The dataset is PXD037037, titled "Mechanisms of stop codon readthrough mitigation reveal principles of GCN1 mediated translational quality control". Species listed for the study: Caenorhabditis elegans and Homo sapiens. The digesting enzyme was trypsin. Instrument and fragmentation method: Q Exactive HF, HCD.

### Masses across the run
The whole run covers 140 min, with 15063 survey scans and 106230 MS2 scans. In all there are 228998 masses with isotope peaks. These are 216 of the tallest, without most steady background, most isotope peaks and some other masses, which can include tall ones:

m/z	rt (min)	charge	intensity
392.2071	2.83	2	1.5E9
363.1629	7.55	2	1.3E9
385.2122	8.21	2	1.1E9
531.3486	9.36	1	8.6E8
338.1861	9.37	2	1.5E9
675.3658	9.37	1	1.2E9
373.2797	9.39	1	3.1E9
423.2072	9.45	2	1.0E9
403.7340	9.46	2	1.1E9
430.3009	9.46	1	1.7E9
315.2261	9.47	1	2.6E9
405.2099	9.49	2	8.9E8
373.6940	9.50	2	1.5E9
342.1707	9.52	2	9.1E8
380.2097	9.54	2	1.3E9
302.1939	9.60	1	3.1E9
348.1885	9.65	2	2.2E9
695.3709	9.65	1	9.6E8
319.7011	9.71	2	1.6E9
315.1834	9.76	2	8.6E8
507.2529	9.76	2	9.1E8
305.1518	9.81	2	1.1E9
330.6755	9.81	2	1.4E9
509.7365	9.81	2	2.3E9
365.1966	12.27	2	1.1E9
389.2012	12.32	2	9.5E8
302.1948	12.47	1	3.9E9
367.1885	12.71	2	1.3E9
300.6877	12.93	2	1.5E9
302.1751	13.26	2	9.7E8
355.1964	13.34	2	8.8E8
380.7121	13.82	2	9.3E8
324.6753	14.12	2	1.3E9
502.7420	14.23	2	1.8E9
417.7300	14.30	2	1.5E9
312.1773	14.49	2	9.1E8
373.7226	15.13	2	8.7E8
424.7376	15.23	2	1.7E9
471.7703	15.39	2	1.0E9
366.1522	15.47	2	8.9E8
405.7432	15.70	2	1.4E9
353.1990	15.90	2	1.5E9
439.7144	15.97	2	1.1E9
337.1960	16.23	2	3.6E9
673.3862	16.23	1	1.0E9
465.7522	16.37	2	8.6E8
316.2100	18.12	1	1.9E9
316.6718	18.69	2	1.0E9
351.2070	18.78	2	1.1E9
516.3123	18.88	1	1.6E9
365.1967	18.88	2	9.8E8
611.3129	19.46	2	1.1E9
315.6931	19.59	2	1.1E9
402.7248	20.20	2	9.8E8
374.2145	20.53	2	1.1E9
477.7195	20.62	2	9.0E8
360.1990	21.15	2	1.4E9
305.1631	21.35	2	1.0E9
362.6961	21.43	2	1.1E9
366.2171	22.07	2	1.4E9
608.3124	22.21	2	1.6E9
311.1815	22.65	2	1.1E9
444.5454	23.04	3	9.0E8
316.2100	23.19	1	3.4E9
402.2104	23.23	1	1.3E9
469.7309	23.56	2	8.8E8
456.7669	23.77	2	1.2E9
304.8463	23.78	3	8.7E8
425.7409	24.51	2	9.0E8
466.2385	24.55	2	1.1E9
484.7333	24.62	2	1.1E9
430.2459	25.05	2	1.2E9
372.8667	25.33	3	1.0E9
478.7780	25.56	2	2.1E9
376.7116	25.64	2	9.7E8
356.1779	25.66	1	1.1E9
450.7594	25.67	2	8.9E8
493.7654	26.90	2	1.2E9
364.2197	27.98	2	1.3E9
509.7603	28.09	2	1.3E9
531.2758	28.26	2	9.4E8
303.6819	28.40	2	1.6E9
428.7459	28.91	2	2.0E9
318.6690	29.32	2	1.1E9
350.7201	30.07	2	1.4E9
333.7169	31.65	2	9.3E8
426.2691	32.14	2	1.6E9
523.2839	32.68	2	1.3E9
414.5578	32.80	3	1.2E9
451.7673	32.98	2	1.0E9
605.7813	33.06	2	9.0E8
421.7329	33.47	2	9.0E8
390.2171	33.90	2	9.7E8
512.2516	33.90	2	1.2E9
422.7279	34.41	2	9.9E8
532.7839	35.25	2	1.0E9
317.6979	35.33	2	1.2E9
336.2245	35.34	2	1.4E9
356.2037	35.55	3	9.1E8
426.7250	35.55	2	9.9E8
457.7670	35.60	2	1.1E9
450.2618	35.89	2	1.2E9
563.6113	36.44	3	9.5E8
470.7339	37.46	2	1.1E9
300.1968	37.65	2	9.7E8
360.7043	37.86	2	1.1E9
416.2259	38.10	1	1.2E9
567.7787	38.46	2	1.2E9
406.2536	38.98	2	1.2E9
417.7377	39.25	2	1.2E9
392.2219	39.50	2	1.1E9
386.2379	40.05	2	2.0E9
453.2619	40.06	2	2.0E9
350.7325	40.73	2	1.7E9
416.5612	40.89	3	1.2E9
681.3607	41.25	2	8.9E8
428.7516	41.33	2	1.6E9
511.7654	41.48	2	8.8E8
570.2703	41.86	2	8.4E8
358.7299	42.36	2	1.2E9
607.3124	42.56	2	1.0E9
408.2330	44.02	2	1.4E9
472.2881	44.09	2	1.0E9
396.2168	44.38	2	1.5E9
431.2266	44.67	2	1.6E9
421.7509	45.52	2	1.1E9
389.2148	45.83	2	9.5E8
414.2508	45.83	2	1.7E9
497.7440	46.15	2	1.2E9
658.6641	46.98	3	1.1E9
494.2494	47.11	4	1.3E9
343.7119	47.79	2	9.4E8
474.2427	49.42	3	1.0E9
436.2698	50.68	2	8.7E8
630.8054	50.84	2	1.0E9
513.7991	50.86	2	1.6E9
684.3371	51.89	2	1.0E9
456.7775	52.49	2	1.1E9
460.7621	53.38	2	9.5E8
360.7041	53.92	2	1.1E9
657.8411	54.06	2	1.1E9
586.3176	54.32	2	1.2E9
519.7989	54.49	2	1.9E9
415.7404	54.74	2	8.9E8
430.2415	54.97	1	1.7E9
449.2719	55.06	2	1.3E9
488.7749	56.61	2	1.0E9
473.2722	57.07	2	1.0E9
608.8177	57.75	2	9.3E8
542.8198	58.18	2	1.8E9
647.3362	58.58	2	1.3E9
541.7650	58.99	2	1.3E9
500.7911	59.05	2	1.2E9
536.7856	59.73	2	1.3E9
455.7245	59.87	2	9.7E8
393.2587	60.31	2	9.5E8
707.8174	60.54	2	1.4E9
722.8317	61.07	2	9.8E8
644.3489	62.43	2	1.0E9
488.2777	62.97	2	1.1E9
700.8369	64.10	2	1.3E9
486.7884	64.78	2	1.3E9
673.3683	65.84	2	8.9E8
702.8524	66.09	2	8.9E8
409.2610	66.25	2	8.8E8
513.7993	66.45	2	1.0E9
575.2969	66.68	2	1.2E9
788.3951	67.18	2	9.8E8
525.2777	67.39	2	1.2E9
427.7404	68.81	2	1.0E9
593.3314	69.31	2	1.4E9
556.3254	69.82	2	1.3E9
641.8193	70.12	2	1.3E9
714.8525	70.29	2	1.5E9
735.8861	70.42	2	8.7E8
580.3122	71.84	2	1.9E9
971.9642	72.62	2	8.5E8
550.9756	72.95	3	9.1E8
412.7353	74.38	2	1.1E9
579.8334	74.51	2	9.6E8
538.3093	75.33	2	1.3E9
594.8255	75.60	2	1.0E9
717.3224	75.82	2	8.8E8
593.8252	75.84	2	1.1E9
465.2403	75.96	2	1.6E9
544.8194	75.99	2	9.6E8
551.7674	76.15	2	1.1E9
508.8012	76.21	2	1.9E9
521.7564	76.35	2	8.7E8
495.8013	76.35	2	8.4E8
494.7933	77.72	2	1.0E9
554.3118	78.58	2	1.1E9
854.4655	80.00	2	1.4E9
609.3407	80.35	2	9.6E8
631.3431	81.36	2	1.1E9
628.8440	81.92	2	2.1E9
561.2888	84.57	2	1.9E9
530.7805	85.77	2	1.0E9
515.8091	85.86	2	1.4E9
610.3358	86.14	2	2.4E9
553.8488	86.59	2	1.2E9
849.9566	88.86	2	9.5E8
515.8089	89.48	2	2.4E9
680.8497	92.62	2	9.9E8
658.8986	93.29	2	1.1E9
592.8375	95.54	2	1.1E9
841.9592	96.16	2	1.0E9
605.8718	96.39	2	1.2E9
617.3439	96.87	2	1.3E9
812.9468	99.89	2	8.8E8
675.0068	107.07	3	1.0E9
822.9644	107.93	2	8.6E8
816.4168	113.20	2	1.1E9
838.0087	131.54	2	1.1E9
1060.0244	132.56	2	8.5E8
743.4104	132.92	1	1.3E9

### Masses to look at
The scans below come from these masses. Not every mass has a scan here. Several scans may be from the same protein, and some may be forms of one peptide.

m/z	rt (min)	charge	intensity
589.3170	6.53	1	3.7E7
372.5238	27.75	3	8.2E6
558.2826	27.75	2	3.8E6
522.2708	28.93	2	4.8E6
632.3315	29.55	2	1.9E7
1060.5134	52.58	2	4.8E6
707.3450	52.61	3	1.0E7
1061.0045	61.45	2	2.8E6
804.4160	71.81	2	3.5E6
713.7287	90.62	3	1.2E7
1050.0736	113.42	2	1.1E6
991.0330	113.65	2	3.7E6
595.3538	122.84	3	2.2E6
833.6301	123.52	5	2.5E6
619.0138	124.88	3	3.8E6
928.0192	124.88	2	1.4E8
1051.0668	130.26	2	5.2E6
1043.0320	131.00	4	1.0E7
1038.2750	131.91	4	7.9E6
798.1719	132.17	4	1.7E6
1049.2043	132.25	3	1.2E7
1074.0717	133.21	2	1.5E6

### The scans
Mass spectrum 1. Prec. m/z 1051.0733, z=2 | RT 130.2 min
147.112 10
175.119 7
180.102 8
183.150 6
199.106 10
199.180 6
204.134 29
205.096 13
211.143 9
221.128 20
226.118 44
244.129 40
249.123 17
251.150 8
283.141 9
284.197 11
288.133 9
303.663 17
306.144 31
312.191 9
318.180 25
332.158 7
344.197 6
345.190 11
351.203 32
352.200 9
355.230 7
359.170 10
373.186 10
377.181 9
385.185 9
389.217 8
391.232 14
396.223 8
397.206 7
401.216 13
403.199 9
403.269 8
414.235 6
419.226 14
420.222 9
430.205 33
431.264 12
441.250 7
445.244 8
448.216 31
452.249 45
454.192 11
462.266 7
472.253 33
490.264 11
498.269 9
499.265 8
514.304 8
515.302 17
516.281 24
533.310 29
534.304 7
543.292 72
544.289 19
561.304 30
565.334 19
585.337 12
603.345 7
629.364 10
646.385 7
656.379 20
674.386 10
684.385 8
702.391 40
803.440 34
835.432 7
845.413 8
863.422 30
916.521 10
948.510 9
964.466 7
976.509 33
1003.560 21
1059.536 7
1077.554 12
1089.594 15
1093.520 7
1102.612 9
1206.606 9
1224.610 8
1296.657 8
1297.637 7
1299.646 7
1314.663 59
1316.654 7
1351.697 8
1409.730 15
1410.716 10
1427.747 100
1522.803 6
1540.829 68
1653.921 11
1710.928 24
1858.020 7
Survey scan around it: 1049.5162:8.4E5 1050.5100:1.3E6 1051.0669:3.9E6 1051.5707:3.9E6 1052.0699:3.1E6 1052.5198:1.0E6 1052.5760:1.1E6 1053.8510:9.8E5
First choice: AATFGLILD[Dehydrated]DVSLTHLTFGK (45%); AATFGLILDD[Dehydrated]VSLTHLTFGK (45%)
The peaks do not settle the modification site.
Assignments for the first candidate:
y1	147.112
y2	204.134
internal-FG	205.096
internal-TF-CO	221.128
b3-H2O	226.118
b3	244.129
internal-TF	249.123
internal-HL	251.150
internal-GLI	284.197
internal-TFG-H2O	288.133
internal-TFG	306.144
internal-FGL	318.180
y3	351.203
b4-H2O	373.186
internal-ATFG	377.181
internal-TFGL	419.226
a5	420.222
b5-H2O	430.205
internal-FGLI	431.264
b5	448.216
y4	452.249
internal-HLTF	499.265
a6	533.310
b6-H2O	543.292
b6	561.304
y5	565.334
b7-H2O	656.379
b7	674.386
y6-H2O	684.385
y6	702.391
y7	803.440
y8	916.521
y9	1003.560
y10	1102.612
y12-H2O	1296.657
y12-NH3	1297.637
y12	1314.663
y13-H2O	1409.730
y13-NH3	1410.716
y13	1427.747
y14-H2O	1522.803
y14	1540.829
y15	1653.921
y16	1710.928
y17	1858.020

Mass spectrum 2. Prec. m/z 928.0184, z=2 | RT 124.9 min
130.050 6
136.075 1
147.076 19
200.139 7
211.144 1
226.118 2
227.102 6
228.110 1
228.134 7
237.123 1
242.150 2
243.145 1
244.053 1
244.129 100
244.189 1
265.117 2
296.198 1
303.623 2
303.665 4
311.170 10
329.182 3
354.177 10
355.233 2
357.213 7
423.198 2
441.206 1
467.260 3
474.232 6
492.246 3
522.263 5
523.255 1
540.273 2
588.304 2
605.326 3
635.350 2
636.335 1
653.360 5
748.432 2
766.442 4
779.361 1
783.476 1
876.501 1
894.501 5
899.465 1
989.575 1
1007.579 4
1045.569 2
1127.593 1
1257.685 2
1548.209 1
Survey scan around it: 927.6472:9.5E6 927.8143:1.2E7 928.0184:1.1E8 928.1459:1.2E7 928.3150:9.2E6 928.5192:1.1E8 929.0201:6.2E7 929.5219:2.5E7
First choice: NITYLPAGQSVLLQLPQ (99%)
Assignments:
y1-NH3	130.050
immonium Y	136.075
y1	147.076
a2	200.139
internal-LP	211.144
y2-H2O	226.118
y2-NH3	227.102
b2	228.134
internal-TY-CO	237.123
internal-LQ	242.150
y2	244.129
internal-TY	265.117
b3-H2O	311.170
b3	329.182
internal-PAGQ	354.177
internal-LLQ	355.233
y3	357.213
internal-PAGQS	441.206
y4-H2O	467.260
b4-H2O	474.232
b4	492.246
internal-PAGQSV	540.273
b5-NH3	588.304
b5	605.326
y9-H2O	1007.579
b12	1257.685

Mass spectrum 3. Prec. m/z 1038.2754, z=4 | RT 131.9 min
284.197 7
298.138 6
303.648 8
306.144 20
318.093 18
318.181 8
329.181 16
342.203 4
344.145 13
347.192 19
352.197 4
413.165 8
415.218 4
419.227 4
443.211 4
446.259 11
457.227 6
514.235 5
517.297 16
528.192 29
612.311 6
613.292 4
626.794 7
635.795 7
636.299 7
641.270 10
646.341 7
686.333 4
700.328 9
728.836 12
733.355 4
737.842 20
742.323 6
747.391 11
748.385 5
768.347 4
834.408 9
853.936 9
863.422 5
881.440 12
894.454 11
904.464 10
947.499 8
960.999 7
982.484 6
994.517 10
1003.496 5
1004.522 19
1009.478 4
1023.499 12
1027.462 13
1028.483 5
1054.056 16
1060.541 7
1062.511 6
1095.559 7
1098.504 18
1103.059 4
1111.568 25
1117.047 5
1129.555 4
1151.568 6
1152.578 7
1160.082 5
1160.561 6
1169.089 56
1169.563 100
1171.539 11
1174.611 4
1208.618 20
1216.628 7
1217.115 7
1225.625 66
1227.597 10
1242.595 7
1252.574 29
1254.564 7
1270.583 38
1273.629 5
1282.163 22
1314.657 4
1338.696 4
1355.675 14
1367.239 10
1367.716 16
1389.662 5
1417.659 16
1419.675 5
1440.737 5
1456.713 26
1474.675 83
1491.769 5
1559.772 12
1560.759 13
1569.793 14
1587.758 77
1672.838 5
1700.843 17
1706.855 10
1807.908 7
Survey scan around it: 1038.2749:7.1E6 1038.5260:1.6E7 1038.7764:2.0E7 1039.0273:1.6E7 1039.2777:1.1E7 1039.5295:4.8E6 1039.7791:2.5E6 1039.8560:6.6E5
First choice: [Gln->pyro-Glu]-QVSDDLTERAATFGLILDDVSLTHLTFGKEFTEAVEAK (99%)
Assignments:
internal-GLI	284.197
b3	298.138
internal-TFG	306.144
internal-SDD	318.093
internal-FGL	318.181
y3-H2O	329.181
internal-ILD	342.203
internal-DDL	344.145
y3	347.192
internal-LTH	352.197
b4	413.165
internal-DVSL	415.218
internal-TFGL	419.227
internal-LDDV	443.211
y4	446.259
internal-ILDD	457.227
b9 2+	514.235
y5	517.297
b5	528.192
b12-H2O 2+	626.794
b12 2+	635.795
b12 2+ iso1	636.299
b6	641.270
y6	646.341
b13-H2O 2+	700.328
b14-H2O 2+	728.836
b14 2+	737.842
b7	742.323
y7	747.391
y15 2+	853.936
y8	894.454
y16 2+	904.464
y17 2+	960.999
y27 3+	994.517
y18 2+	1004.522
y9	1023.499
b9	1027.462
y19 2+	1054.056
b10	1098.504
y20-NH3 2+	1103.059
y20 2+	1111.568
y21-H2O 2+	1160.082
y21-NH3 2+	1160.561
y21 2+	1169.089
y11	1208.618
y22-H2O 2+	1216.628
y22-NH3 2+	1217.115
y22 2+	1225.625
a12	1242.595
b12-H2O	1252.574
b12	1270.583
y23 2+	1282.163
y24 2+	1338.696
y12	1355.675
a13	1389.662
b13	1417.659
y26 2+	1440.737
y13	1456.713
b14	1474.675
a15	1559.772
y14	1569.793
b15	1587.758
a16	1672.838
b16	1700.843
y15	1706.855
y16	1807.908

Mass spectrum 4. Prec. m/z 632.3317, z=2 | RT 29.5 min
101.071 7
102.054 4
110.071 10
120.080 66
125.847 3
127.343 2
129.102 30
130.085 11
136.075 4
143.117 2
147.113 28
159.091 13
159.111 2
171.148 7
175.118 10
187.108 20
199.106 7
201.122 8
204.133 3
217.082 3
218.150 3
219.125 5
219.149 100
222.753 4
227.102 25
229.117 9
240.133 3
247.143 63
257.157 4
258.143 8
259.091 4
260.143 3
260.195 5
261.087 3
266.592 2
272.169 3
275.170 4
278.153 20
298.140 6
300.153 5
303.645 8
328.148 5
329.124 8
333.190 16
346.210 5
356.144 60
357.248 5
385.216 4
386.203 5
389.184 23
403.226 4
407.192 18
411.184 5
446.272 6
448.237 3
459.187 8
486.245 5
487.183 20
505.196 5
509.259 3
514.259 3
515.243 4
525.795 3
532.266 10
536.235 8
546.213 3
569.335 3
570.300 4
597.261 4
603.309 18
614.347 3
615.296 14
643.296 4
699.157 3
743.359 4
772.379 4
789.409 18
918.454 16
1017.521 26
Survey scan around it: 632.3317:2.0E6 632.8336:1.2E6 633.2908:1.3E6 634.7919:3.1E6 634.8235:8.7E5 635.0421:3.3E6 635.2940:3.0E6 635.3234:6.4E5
First choice: FVVEK[Carboxymethyl]AEQQK (75%)
Assignments:
immonium Q	101.071
immonium E	102.054
immonium F	120.080
y1-H2O	129.102
y1-NH3	130.085
y1	147.113
internal-VE-CO	201.122
a2	219.149
internal-VE	229.117
b2	247.143
y2-H2O	257.157
y2-NH3	258.143
y2	275.170
b3	346.210
y3-H2O	385.216
y3-NH3	386.203
y3	403.226
b8-H2O 2+	486.245
y8 2+	509.259
y4-H2O	514.259
y4-NH3	515.243
y4	532.266
y5	603.309
y6-NH3	772.379
y6	789.409
y7	918.454
y8	1017.521

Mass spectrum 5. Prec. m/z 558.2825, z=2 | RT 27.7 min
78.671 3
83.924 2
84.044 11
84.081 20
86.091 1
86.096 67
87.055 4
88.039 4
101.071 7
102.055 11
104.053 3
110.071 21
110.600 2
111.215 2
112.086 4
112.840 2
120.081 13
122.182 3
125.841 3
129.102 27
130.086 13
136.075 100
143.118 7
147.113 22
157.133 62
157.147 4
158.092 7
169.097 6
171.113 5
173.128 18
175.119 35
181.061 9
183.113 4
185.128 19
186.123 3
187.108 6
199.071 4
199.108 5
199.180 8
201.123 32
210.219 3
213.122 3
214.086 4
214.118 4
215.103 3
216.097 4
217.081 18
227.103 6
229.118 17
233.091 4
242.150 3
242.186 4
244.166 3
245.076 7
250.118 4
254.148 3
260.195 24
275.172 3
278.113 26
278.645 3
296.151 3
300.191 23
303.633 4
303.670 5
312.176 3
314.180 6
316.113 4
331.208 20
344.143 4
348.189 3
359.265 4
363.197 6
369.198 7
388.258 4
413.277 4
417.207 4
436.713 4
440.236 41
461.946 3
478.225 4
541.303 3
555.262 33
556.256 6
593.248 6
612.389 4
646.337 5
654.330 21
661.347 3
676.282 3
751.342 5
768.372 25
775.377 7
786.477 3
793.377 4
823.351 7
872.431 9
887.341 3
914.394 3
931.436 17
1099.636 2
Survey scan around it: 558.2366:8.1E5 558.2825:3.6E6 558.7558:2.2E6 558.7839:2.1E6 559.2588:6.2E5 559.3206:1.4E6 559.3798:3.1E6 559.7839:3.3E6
First choice: ALYNVDAGHR (99%)
Assignments:
immonium L/I	86.096
immonium N	87.055
immonium D	88.039
immonium H	110.071
immonium R-NH3	112.086
immonium Y	136.075
a2	157.133
y1-NH3	158.092
y1	175.119
b2	185.128
internal-NV-CO	186.123
internal-VD-CO	187.108
internal-NV	214.118
internal-VD	215.103
internal-YN-CO	250.118
internal-YN	278.113
y2	312.176
b3	348.189
y3	369.198
y4	440.236
y5	555.262
y6	654.330
y7-NH3	751.342
y7	768.372
y8	931.436

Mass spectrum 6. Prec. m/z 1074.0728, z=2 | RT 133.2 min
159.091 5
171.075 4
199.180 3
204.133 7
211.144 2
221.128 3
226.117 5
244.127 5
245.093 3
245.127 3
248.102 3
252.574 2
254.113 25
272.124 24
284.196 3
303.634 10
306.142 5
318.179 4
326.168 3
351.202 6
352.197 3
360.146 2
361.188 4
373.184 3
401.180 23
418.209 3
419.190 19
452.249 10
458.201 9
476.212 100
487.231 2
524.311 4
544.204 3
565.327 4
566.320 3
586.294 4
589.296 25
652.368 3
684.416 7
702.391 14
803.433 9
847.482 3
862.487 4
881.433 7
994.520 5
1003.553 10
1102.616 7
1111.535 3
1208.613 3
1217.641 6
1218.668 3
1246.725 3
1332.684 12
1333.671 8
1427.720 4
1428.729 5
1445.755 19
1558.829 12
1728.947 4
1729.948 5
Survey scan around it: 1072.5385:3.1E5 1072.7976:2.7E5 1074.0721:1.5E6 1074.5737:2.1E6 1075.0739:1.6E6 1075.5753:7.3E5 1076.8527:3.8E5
First choice: [Formyl]-AATFGLILDDVSLTHLTFGK (90%)
Assignments:
b2	171.075
y2	204.133
a3	244.127
b3-H2O	254.113
b3	272.124
internal-GLI	284.196
internal-TFG	306.142
internal-FGL	318.179
y3	351.202
internal-LTH	352.197
b4-H2O	401.180
b4	419.190
y4	452.249
b5-H2O	458.201
b5	476.212
y5	565.327
b6	589.296
b7	702.391
y7	803.433
y9	1003.553
y10	1102.616
y11	1217.641
y12	1332.684
b14-H2O	1427.720
y13-NH3	1428.729
b14	1445.755
y14	1558.829
y16	1728.947
y16 iso1	1729.948

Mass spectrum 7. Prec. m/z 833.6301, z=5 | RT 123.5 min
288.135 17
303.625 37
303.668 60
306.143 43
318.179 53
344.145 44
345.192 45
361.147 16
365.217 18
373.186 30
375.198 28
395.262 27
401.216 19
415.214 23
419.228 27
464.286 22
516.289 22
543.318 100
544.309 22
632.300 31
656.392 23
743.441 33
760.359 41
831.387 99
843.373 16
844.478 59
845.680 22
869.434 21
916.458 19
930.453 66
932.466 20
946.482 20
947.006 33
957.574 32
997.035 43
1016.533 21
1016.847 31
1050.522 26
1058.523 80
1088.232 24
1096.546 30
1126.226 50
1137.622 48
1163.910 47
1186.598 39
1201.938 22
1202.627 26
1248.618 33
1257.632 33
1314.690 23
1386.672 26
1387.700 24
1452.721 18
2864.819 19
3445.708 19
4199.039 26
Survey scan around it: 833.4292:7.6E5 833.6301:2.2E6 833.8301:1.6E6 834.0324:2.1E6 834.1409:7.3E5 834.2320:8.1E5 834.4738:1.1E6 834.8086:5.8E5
First choice: AATFGLILDDVSLTHLTFGKEFTEAVEAKQVAQQEAER with an M+1 precursor (90%)
Assignments:
internal-TFG-H2O	288.135
internal-TFG	306.143
internal-FGL	318.179
internal-LDD	344.145
b4-H2O	373.186
y3	375.198
internal-DVSL	415.214
internal-TFGL	419.228
y5	632.300
y6	760.359
y7	831.387
y8	930.453
y27 3+	1016.533
y9	1058.523
y30 3+	1126.226
y31 3+	1163.910
y10	1186.598
y22 2+	1248.618
y11	1257.632
y12	1386.672

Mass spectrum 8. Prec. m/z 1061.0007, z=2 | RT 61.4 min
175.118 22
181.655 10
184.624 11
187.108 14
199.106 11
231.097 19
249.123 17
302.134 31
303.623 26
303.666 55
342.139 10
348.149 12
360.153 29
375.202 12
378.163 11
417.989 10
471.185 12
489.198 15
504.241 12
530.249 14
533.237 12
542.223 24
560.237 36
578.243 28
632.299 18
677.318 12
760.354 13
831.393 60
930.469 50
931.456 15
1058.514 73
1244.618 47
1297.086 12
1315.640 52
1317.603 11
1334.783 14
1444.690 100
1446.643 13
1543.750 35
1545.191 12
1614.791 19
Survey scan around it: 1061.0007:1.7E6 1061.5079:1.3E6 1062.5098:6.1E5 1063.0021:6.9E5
First choice: EFTEAVEAK[Carboxymethyl]QVAQQEAER (75%)
Assignments:
y1	175.118
internal-TE	231.097
a2	249.123
internal-TEA	302.134
b3-H2O	360.153
y3	375.202
b3	378.163
b4-H2O	489.198
y4	504.241
b5-H2O	560.237
b5	578.243
y5	632.299
b6	677.318
y6	760.354
y7	831.393
y8	930.469
y9	1058.514
y10	1244.618
y11	1315.640
y12	1444.690
y13	1543.750
y14	1614.791

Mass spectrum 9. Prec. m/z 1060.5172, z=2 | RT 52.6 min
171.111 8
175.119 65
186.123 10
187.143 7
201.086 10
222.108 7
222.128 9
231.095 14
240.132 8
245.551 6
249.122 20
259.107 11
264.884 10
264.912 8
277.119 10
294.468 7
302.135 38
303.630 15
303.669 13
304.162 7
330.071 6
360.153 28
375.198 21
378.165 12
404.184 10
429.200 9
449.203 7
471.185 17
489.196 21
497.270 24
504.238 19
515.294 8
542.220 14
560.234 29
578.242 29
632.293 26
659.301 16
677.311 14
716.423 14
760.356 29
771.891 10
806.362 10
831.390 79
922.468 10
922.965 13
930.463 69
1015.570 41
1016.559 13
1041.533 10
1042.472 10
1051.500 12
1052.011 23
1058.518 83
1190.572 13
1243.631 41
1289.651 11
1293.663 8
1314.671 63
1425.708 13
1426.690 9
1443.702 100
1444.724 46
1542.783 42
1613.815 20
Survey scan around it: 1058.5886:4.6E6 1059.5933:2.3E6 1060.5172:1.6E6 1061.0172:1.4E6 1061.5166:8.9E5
First choice: EFTEAVEAK[Carbamidomethyl]QVAQQEAER (90%)
Assignments:
internal-AV	171.111
y1	175.119
internal-EA	201.086
internal-TE	231.095
a2	249.122
b2-H2O	259.107
b2	277.119
internal-TEA	302.135
y2	304.162
b3-H2O	360.153
y3	375.198
b3	378.165
internal-EAVE	429.200
internal-FTEA	449.203
b4-H2O	489.196
y4	504.238
b5-H2O	560.234
b5	578.242
y5	632.293
b6-H2O	659.301
b6	677.311
y6	760.356
y13 2+	771.891
b7	806.362
y7	831.390
y16 2+	922.468
y16 2+ iso1	922.965
y8	930.463
prec-H2O 2+	1051.500
prec-NH3 2+	1052.011
y9	1058.518
b10	1190.572
y10	1243.631
b11	1289.651
y11	1314.671
y12-H2O	1425.708
y12-NH3	1426.690
y12	1443.702
y13	1542.783
y14	1613.815

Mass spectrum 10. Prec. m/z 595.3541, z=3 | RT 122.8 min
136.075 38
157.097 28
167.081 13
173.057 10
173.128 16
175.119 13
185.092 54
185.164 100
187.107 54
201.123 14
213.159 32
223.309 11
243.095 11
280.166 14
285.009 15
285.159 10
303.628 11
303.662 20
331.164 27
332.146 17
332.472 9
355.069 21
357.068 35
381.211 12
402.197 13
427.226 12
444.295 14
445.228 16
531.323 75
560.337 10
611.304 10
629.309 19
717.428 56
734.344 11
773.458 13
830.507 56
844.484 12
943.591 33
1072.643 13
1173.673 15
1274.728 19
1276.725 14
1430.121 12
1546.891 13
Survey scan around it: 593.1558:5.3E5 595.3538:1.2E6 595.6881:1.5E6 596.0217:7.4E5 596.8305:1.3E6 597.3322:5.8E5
First choice: VLPSITTEILK[Carboxymethyl]SVVAR (75%)
Assignments:
internal-PS-CO	157.097
internal-PS-H2O	167.081
internal-SI-CO	173.128
y1	175.119
internal-PS	185.092
a2	185.164
internal-SV	187.107
internal-SI	201.123
b2	213.159
internal-TTE	332.146
y4	444.295
internal-ITTE	445.228
y5	531.323
internal-PSITTE	629.309
y6	717.428
y7	830.507
y8	943.591
y9	1072.643
y10	1173.673
y11	1274.728

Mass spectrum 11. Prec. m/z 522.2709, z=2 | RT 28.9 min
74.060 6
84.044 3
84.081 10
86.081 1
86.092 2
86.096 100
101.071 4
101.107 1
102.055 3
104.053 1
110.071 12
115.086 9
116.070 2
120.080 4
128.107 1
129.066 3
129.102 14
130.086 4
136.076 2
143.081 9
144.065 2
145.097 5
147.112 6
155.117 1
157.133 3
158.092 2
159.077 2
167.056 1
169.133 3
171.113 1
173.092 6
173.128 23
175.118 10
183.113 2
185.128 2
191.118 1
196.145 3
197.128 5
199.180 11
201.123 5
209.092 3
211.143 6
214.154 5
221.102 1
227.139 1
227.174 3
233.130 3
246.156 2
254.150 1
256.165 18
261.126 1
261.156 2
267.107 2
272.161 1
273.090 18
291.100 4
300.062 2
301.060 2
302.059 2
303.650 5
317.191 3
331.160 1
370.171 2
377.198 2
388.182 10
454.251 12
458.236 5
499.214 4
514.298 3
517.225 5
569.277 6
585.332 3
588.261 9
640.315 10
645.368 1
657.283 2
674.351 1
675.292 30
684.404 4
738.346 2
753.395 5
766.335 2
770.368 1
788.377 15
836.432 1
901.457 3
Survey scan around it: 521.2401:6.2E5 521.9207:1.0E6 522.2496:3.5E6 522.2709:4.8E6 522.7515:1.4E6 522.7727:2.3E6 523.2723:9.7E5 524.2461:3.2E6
First choice: AAIISAEGD[Dehydrated]SK (75%); AAIISAEGDS[Dehydrated]K (15%)
The peaks do not settle the modification site.
Assignments for the first candidate:
immonium E-H2O	84.044
immonium K-NH3	84.081
immonium L/I	86.096
immonium K	101.107
immonium E	102.055
a2	115.086
y1-H2O	129.102
y1-NH3	130.086
b2	143.081
y1	147.112
internal-AI-CO	157.133
internal-SA	159.077
internal-IS-CO	173.128
internal-IS-H2O	183.113
internal-AI	185.128
internal-II-CO	199.180
internal-IS	201.123
internal-II	227.174
internal-ISA-H2O	254.150
b3	256.165
internal-ISA	272.161
y3	331.160
y4-H2O	370.171
y4	388.182
y5-H2O	499.214
y5	517.225
y6	588.261
y7-H2O	657.283
y7	675.292
y8-H2O	770.368
y8	788.377
y9	901.457

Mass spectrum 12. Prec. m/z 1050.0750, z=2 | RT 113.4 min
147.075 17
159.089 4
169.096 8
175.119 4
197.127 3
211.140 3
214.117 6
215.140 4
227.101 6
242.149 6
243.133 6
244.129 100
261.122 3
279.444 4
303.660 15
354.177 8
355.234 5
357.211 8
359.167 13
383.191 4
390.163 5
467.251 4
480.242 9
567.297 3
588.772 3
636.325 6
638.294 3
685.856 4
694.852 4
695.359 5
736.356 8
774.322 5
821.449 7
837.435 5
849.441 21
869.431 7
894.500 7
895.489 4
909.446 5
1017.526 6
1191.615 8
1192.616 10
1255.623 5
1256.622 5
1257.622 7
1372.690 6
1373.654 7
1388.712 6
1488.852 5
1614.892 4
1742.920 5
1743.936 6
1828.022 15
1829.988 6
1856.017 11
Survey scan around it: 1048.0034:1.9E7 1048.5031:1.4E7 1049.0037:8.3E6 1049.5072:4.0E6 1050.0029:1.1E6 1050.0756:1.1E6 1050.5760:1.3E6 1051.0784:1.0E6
Relative to scan 2, the neutral mass is about 244.11 Da heavier. Shared peaks include that scan's y1, y2 and y3. Shifted by that mass: scan 2's b4 to 736.356 (b6 here), b5 to 849.441 (b7 here).
First choice: SRN[Deamidated]ITYLPAGQSVLLQLPQ (65%); SR[Deamidated]NITYLPAGQSVLLQLPQ (10%)
The peaks do not settle the modification site.
Assignments for the first candidate:
y1	147.075
internal-PA	169.096
internal-IT-H2O	197.127
internal-IT	215.140
y2-NH3	227.101
internal-LQ	242.149
y2	244.129
internal-PAGQ	354.177
internal-LLQ	355.234
y3	357.211
b3	359.167
b12-H2O 2+	636.325
b13-H2O 2+	685.856
b13 2+	694.852
b13 2+ iso1	695.359
b6	736.356
a7	821.449
b7	849.441
b9	1017.526
b13	1388.712
b15	1614.892
b16	1742.920
b16 iso1	1743.936
a17	1828.022
b17	1856.017

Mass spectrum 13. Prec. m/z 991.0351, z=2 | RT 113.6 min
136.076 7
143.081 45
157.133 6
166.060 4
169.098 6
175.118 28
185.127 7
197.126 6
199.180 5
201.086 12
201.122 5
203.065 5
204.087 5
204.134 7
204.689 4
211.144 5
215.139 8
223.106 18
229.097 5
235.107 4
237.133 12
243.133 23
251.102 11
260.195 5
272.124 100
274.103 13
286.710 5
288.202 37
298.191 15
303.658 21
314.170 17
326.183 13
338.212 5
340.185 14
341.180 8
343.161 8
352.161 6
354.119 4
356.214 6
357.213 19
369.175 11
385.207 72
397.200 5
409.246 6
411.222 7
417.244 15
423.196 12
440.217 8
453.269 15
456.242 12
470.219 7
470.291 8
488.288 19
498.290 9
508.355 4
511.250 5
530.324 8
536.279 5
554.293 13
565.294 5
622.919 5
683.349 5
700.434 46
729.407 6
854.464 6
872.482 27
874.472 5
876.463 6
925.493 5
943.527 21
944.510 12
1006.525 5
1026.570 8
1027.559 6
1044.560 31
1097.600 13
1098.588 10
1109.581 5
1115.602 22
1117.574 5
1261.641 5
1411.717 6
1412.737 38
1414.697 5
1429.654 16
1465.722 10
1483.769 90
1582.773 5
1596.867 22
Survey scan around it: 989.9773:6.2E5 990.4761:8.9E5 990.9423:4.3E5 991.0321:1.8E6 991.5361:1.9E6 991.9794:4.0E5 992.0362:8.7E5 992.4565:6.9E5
First choice: AAELIAN[Ammonia-loss]SLATAGDGLIELR (70%)
Assignments:
b2	143.081
internal-IA-CO	157.133
y1	175.118
internal-IA	185.127
internal-AE	201.086
internal-SL	201.122
internal-EL-CO	215.139
internal-EL	243.133
b3	272.124
y2	288.202
internal-AEL	314.170
internal-GDGL	343.161
internal-ELI	356.214
a4	357.213
internal-IAN[Ammonia-loss]S	369.175
b4	385.207
y3	417.244
b5	498.290
y4	530.324
y6	700.434
y8-H2O	854.464
y8	872.482
y9	943.527
y10	1044.560
y11-H2O	1097.600
y11-NH3	1098.588
b12	1109.581
y11	1115.602
y14	1412.737
y15	1483.769
y16	1596.867

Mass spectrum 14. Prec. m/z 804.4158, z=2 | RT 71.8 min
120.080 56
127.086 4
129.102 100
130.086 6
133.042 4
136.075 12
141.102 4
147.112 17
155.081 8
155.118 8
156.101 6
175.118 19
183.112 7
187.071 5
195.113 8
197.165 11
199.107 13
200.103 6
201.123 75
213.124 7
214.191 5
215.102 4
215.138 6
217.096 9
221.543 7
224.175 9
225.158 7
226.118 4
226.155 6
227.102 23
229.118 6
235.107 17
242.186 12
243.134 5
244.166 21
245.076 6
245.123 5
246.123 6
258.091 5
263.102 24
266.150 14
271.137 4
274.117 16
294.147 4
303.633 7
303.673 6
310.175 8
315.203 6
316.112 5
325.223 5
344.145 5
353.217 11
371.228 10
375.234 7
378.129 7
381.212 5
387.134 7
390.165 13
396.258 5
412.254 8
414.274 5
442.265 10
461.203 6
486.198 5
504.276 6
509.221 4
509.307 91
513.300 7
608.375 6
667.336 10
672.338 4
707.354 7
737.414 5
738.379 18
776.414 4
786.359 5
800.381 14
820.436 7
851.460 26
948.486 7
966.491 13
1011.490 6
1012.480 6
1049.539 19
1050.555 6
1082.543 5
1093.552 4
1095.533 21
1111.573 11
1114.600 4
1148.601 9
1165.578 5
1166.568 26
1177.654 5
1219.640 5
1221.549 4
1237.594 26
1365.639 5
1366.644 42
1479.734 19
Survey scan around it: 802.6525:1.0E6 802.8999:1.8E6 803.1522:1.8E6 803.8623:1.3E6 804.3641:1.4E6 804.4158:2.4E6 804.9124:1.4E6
First choice: KLEAAEDIAYQ[Deamidated]LSR (99%)
Assignments:
immonium Y	136.075
y1	175.118
a2	214.191
b2-H2O	224.175
b2-NH3	225.158
b2	242.186
y2-NH3	245.123
internal-AED	316.112
b3-H2O	353.217
b3	371.228
y3	375.234
b4	442.265
y4	504.276
b5	513.300
y5	667.336
y6	738.379
y7	851.460
y8-H2O	948.486
y8	966.491
y9	1095.533
y10	1166.568
y11	1237.594
y12	1366.644
y13	1479.734

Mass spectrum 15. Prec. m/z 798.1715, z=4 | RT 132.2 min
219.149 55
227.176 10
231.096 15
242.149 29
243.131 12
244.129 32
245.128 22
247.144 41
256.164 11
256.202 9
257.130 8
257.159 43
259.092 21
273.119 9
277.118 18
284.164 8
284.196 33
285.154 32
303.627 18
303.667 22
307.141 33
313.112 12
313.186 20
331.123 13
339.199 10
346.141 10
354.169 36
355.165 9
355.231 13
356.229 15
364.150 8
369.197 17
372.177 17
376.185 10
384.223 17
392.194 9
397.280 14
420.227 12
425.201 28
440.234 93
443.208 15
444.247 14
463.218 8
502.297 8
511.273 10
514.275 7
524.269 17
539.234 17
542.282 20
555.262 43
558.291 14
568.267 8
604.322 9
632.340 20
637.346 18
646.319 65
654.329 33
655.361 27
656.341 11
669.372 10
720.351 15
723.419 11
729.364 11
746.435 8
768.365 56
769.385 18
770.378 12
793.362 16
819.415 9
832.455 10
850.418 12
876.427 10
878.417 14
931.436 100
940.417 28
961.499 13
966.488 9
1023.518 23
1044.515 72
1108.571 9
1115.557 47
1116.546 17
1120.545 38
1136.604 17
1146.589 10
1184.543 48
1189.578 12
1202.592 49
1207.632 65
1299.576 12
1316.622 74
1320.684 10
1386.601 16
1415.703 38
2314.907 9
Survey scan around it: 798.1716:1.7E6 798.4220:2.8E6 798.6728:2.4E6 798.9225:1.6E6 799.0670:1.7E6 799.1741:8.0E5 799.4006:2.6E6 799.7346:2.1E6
Relative to scan 5, this peptide measures about 2074.11 Da heavier. Shared peaks include scan 5's y3, y4, y5, y6, y7 and y8.
First choice: VFESIGK[Carboxymethyl]FGLALAVAGGVVNSALYNVDAGHR (70%)
Assignments:
a2	219.149
internal-GLA	242.149
internal-GK[Carboxymethyl]	244.129
b2	247.144
internal-ALA	256.164
internal-NSA	273.119
internal-FE	277.118
internal-LAV	284.196
internal-VAGG	285.154
internal-VVN	313.186
internal-FES-H2O	346.141
internal-GLAL	355.231
internal-FES	364.150
y3	369.197
b3	376.185
y4	440.234
internal-SIGK[Carboxymethyl]	444.247
b4	463.218
y5	555.262
y10 2+	558.291
b11 2+	604.322
y6	654.329
y7	768.365
b7	819.415
y17 2+	850.418
y8	931.436
b8	966.488
b9	1023.518
y9	1044.515
y10	1115.557
b10	1136.604
y11	1202.592
b11	1207.632
y12	1316.622
y13	1415.703

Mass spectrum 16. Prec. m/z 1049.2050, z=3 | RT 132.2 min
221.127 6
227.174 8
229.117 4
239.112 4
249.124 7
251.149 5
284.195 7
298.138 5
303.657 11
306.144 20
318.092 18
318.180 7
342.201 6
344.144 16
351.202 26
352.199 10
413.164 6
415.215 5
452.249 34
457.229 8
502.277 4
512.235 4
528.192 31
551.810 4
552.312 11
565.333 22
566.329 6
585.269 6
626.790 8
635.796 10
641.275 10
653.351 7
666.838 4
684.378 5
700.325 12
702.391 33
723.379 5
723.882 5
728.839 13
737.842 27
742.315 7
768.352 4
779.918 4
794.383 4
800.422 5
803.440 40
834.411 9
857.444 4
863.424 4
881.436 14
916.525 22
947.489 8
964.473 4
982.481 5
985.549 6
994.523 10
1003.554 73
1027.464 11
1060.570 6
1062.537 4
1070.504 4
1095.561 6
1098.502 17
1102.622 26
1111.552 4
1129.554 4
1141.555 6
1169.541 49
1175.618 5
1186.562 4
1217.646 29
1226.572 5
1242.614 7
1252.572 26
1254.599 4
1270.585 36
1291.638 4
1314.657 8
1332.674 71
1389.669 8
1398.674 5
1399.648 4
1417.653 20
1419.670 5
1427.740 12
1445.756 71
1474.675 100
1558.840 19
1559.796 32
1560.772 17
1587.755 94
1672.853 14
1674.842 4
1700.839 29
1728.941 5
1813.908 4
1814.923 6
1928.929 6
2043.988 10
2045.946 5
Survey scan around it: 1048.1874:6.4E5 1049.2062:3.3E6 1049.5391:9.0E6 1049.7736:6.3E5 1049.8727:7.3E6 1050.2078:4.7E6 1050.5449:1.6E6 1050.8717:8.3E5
Compared with scan 3, the neutral mass is about 1004.48 Da lighter. The peaks in common include scan 3's b10, b12, b12 2+, b13, b14, b14 2+, b15 and b16. Shifted by that mass, divided by the ion's charge: scan 3's y12 to 351.202 (y3 here), y15 to 702.391 (y6 here), y16 to 803.440 (y7 here), y18 2+ to 502.277 (y9 2+ here), y19 2+ to 551.810 (y10 2+ here).
First choice: [Gln->pyro-Glu]-QVSDDLTERAATFGLILDDVSLTHLTFGK (99%)
Assignments:
internal-TF-CO	221.127
internal-LI	227.174
internal-DL	229.117
internal-TH	239.112
internal-TF	249.124
internal-HL	251.149
internal-GLI	284.195
b3	298.138
internal-TFG	306.144
internal-SDD	318.092
internal-FGL	318.180
internal-ILD	342.201
internal-DDL	344.144
y3	351.202
internal-LTH	352.199
b4	413.164
internal-DVSL	415.215
y4	452.249
internal-ILDD	457.229
y9 2+	502.277
b5	528.192
y10 2+	551.810
y5	565.333
b11 2+	585.269
b12-H2O 2+	626.790
b12 2+	635.796
b6	641.275
y12 2+	666.838
y6-H2O	684.378
b13-H2O 2+	700.325
y6	702.391
y13 2+	723.379
y13 2+ iso1	723.882
b14-H2O 2+	728.839
b14 2+	737.842
b7	742.315
y14 2+	779.918
b15 2+	794.383
y7	803.440
y8	916.525
y9-H2O	985.549
y9	1003.554
b9	1027.464
a10	1070.504
b10	1098.502
y10	1102.622
b11	1169.541
y11	1217.646
b12-H2O	1252.572
b12	1270.585
y12-H2O	1314.657
y12	1332.674
b13-H2O	1399.648
b13	1417.653
y13-H2O	1427.740
y13	1445.756
b14	1474.675
y14	1558.840
b15	1587.755
a16	1672.853
b16	1700.839
y16	1728.941
b17	1813.908
b17 iso1	1814.923
b18	1928.929
b19	2043.988

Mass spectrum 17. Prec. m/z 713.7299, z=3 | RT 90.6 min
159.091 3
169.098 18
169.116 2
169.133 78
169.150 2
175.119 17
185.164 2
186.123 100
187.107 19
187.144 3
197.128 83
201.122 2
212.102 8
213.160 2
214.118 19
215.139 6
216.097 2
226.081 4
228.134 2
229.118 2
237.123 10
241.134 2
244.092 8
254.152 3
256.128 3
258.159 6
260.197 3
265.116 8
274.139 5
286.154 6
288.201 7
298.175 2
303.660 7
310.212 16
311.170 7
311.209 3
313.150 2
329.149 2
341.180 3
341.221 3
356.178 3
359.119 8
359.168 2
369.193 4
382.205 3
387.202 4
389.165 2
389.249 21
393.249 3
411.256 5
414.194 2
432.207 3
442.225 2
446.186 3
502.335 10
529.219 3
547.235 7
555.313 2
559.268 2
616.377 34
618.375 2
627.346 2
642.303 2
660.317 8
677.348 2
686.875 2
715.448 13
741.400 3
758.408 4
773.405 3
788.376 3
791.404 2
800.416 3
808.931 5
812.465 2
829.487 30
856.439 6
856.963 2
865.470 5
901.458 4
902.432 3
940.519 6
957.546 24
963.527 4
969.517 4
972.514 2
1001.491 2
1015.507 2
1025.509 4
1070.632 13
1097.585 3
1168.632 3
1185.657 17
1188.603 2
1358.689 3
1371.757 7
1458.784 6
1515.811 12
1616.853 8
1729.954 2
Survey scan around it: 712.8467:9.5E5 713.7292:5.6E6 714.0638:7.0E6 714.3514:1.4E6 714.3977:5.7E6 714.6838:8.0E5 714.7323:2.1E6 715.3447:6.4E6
First choice: NVPVITGSK[Carboxymethyl]DLQNVNITLR (75%)
Assignments:
internal-VP-CO	169.133
y1	175.119
internal-VI-CO	185.164
a2	186.123
internal-IT-CO	187.144
internal-VP	197.128
internal-DL-CO	201.122
internal-VI	213.160
b2	214.118
internal-IT	215.139
internal-NI	228.134
internal-DL	229.118
internal-SK[Carboxymethyl]-H2O	256.128
internal-SK[Carboxymethyl]	274.139
y2	288.201
internal-PVI	310.212
b3	311.170
internal-SK[Carboxymethyl]D	389.165
y3	389.249
internal-PVIT	411.256
internal-TGSK[Carboxymethyl]	432.207
internal-GSK[Carboxymethyl]D	446.186
y4	502.335
internal-PVITGS	555.313
y5	616.377
y6	715.448
y13 2+	758.408
y14-NH3 2+	800.416
y14 2+	808.931
y7-NH3	812.465
y7	829.487
y15-NH3 2+	856.963
y15 2+	865.470
y8-NH3	940.519
y8	957.546
y17 2+	963.527
y9	1070.632
y10-NH3	1168.632
y10	1185.657
y11	1371.757
y12	1458.784
y13	1515.811
y14	1616.853
y15	1729.954

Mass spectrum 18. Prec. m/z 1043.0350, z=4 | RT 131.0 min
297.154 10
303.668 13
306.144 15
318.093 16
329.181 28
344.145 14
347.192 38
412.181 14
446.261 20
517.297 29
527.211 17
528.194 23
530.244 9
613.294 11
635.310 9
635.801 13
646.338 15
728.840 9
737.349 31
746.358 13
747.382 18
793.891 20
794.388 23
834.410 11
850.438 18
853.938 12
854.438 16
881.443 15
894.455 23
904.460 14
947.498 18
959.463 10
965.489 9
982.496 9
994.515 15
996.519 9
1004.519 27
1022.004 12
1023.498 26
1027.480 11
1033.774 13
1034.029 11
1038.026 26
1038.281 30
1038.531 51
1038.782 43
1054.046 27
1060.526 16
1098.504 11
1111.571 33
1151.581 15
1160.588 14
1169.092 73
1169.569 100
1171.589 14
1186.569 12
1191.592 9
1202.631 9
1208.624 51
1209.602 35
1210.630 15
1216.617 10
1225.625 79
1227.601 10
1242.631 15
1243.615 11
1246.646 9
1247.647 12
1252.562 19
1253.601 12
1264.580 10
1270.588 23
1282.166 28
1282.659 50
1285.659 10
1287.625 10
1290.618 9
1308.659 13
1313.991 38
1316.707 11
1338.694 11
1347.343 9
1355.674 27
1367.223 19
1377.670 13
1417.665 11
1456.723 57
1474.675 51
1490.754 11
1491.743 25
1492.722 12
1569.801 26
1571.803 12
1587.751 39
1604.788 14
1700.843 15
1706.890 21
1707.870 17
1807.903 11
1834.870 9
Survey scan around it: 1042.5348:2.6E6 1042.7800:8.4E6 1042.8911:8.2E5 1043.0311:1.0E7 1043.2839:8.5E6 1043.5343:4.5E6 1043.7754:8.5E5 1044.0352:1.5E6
First choice: QVSDDLTERAATFGLILDDVSLTHLTFGKEFTEAVEAK with an M+2 precursor (99%)
Assignments:
b3-H2O	297.154
internal-TFG	306.144
internal-SDD	318.093
y3-H2O	329.181
internal-DDL	344.145
y3	347.192
b4-H2O	412.181
y4	446.261
y5	517.297
b5-H2O	527.211
b5-NH3	528.194
b12-H2O 2+	635.310
b12-NH3 2+	635.801
y6	646.338
b14-H2O 2+	737.349
b14 2+	746.358
y7	747.382
b15-H2O 2+	793.891
b15-NH3 2+	794.388
b16-H2O 2+	850.438
y15 2+	853.938
y15 2+ iso1	854.438
y8	894.455
y16 2+	904.460
y27 3+	994.515
y18 2+	1004.519
b19-H2O 2+	1022.004
y9	1023.498
b9-NH3	1027.480
prec-H2O 4+	1038.026
prec-NH3 4+	1038.281
prec-NH3 4+ iso1	1038.531
prec-NH3 4+ iso2	1038.782
y19 2+	1054.046
b10-NH3	1098.504
y20 2+	1111.571
y10	1151.581
y21-NH3 2+	1160.588
y21 2+	1169.092
b22-H2O 2+	1171.589
b11	1186.569
y11-NH3	1191.592
y11	1208.624
y22-H2O 2+	1216.617
y22 2+	1225.625
y34 3+	1246.646
b12-NH3	1270.588
y23 2+	1282.166
y23 2+ iso1	1282.659
b12	1287.625
y36 3+	1313.991
y24 2+	1338.694
y12	1355.674
y25 2+	1367.223
b13-NH3	1417.665
y13	1456.723
b14-NH3	1474.675
y14	1569.801
b15-NH3	1587.751
b15	1604.788
b16-NH3	1700.843
y15	1706.890
y16	1807.903

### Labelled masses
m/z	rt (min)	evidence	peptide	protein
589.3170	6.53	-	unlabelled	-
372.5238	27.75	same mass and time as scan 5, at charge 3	ALYNVDAGHR	PHB1
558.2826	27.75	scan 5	ALYNVDAGHR	PHB1
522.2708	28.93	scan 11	AAIISAEGD[Dehydrated]SK (site uncertain)	PHB1
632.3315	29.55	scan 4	FVVEK[Carboxymethyl]AEQQK (uncertain)	PHB1, if the peptide is right
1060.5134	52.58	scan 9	EFTEAVEAK[Carbamidomethyl]QVAQQEAER	PHB1
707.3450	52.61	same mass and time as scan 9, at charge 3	EFTEAVEAK[Carbamidomethyl]QVAQQEAER	PHB1
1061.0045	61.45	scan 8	EFTEAVEAK[Carboxymethyl]QVAQQEAER (uncertain)	PHB1, if the peptide is right
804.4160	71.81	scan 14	KLEAAEDIAYQ[Deamidated]LSR	PHB1
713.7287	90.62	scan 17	NVPVITGSK[Carboxymethyl]DLQNVNITLR (uncertain)	PHB1, if the peptide is right
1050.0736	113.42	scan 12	SRN[Deamidated]ITYLPAGQSVLLQLPQ (uncertain)	PHB1, if the peptide is right
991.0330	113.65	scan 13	AAELIAN[Ammonia-loss]SLATAGDGLIELR (uncertain)	PHB1, if the peptide is right
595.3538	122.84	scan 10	VLPSITTEILK[Carboxymethyl]SVVAR (uncertain)	PHB1, if the peptide is right
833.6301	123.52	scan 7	AATFGLILDDVSLTHLTFGKEFTEAVEAKQVAQQEAER with an M+1 precursor	PHB1
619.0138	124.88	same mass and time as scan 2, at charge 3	NITYLPAGQSVLLQLPQ	PHB1
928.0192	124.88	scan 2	NITYLPAGQSVLLQLPQ	PHB1
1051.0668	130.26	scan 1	AATFGLILD[Dehydrated]DVSLTHLTFGK (site uncertain)	PHB1
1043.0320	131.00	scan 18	QVSDDLTERAATFGLILDDVSLTHLTFGKEFTEAVEAK with an M+2 precursor	PHB1
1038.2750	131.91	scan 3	[Gln->pyro-Glu]-QVSDDLTERAATFGLILDDVSLTHLTFGKEFTEAVEAK	PHB1
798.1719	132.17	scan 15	VFESIGK[Carboxymethyl]FGLALAVAGGVVNSALYNVDAGHR (uncertain)	PHB1, if the peptide is right
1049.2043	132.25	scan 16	[Gln->pyro-Glu]-QVSDDLTERAATFGLILDDVSLTHLTFGK	PHB1
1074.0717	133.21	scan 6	[Formyl]-AATFGLILDDVSLTHLTFGK	PHB1

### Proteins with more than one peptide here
- Scans 1, 2, 3, 5, 6, 7, 9, 11, 14, 16 and 18: 9 peptides of Prohibitin 1 (PHB1, P35232, Homo sapiens). These scans cover residues 26-35, 149-195, 209-219, 240-253 and 256-272 of its 272 residues. Scans 4, 8, 10, 12, 13, 15 and 17 may belong here too.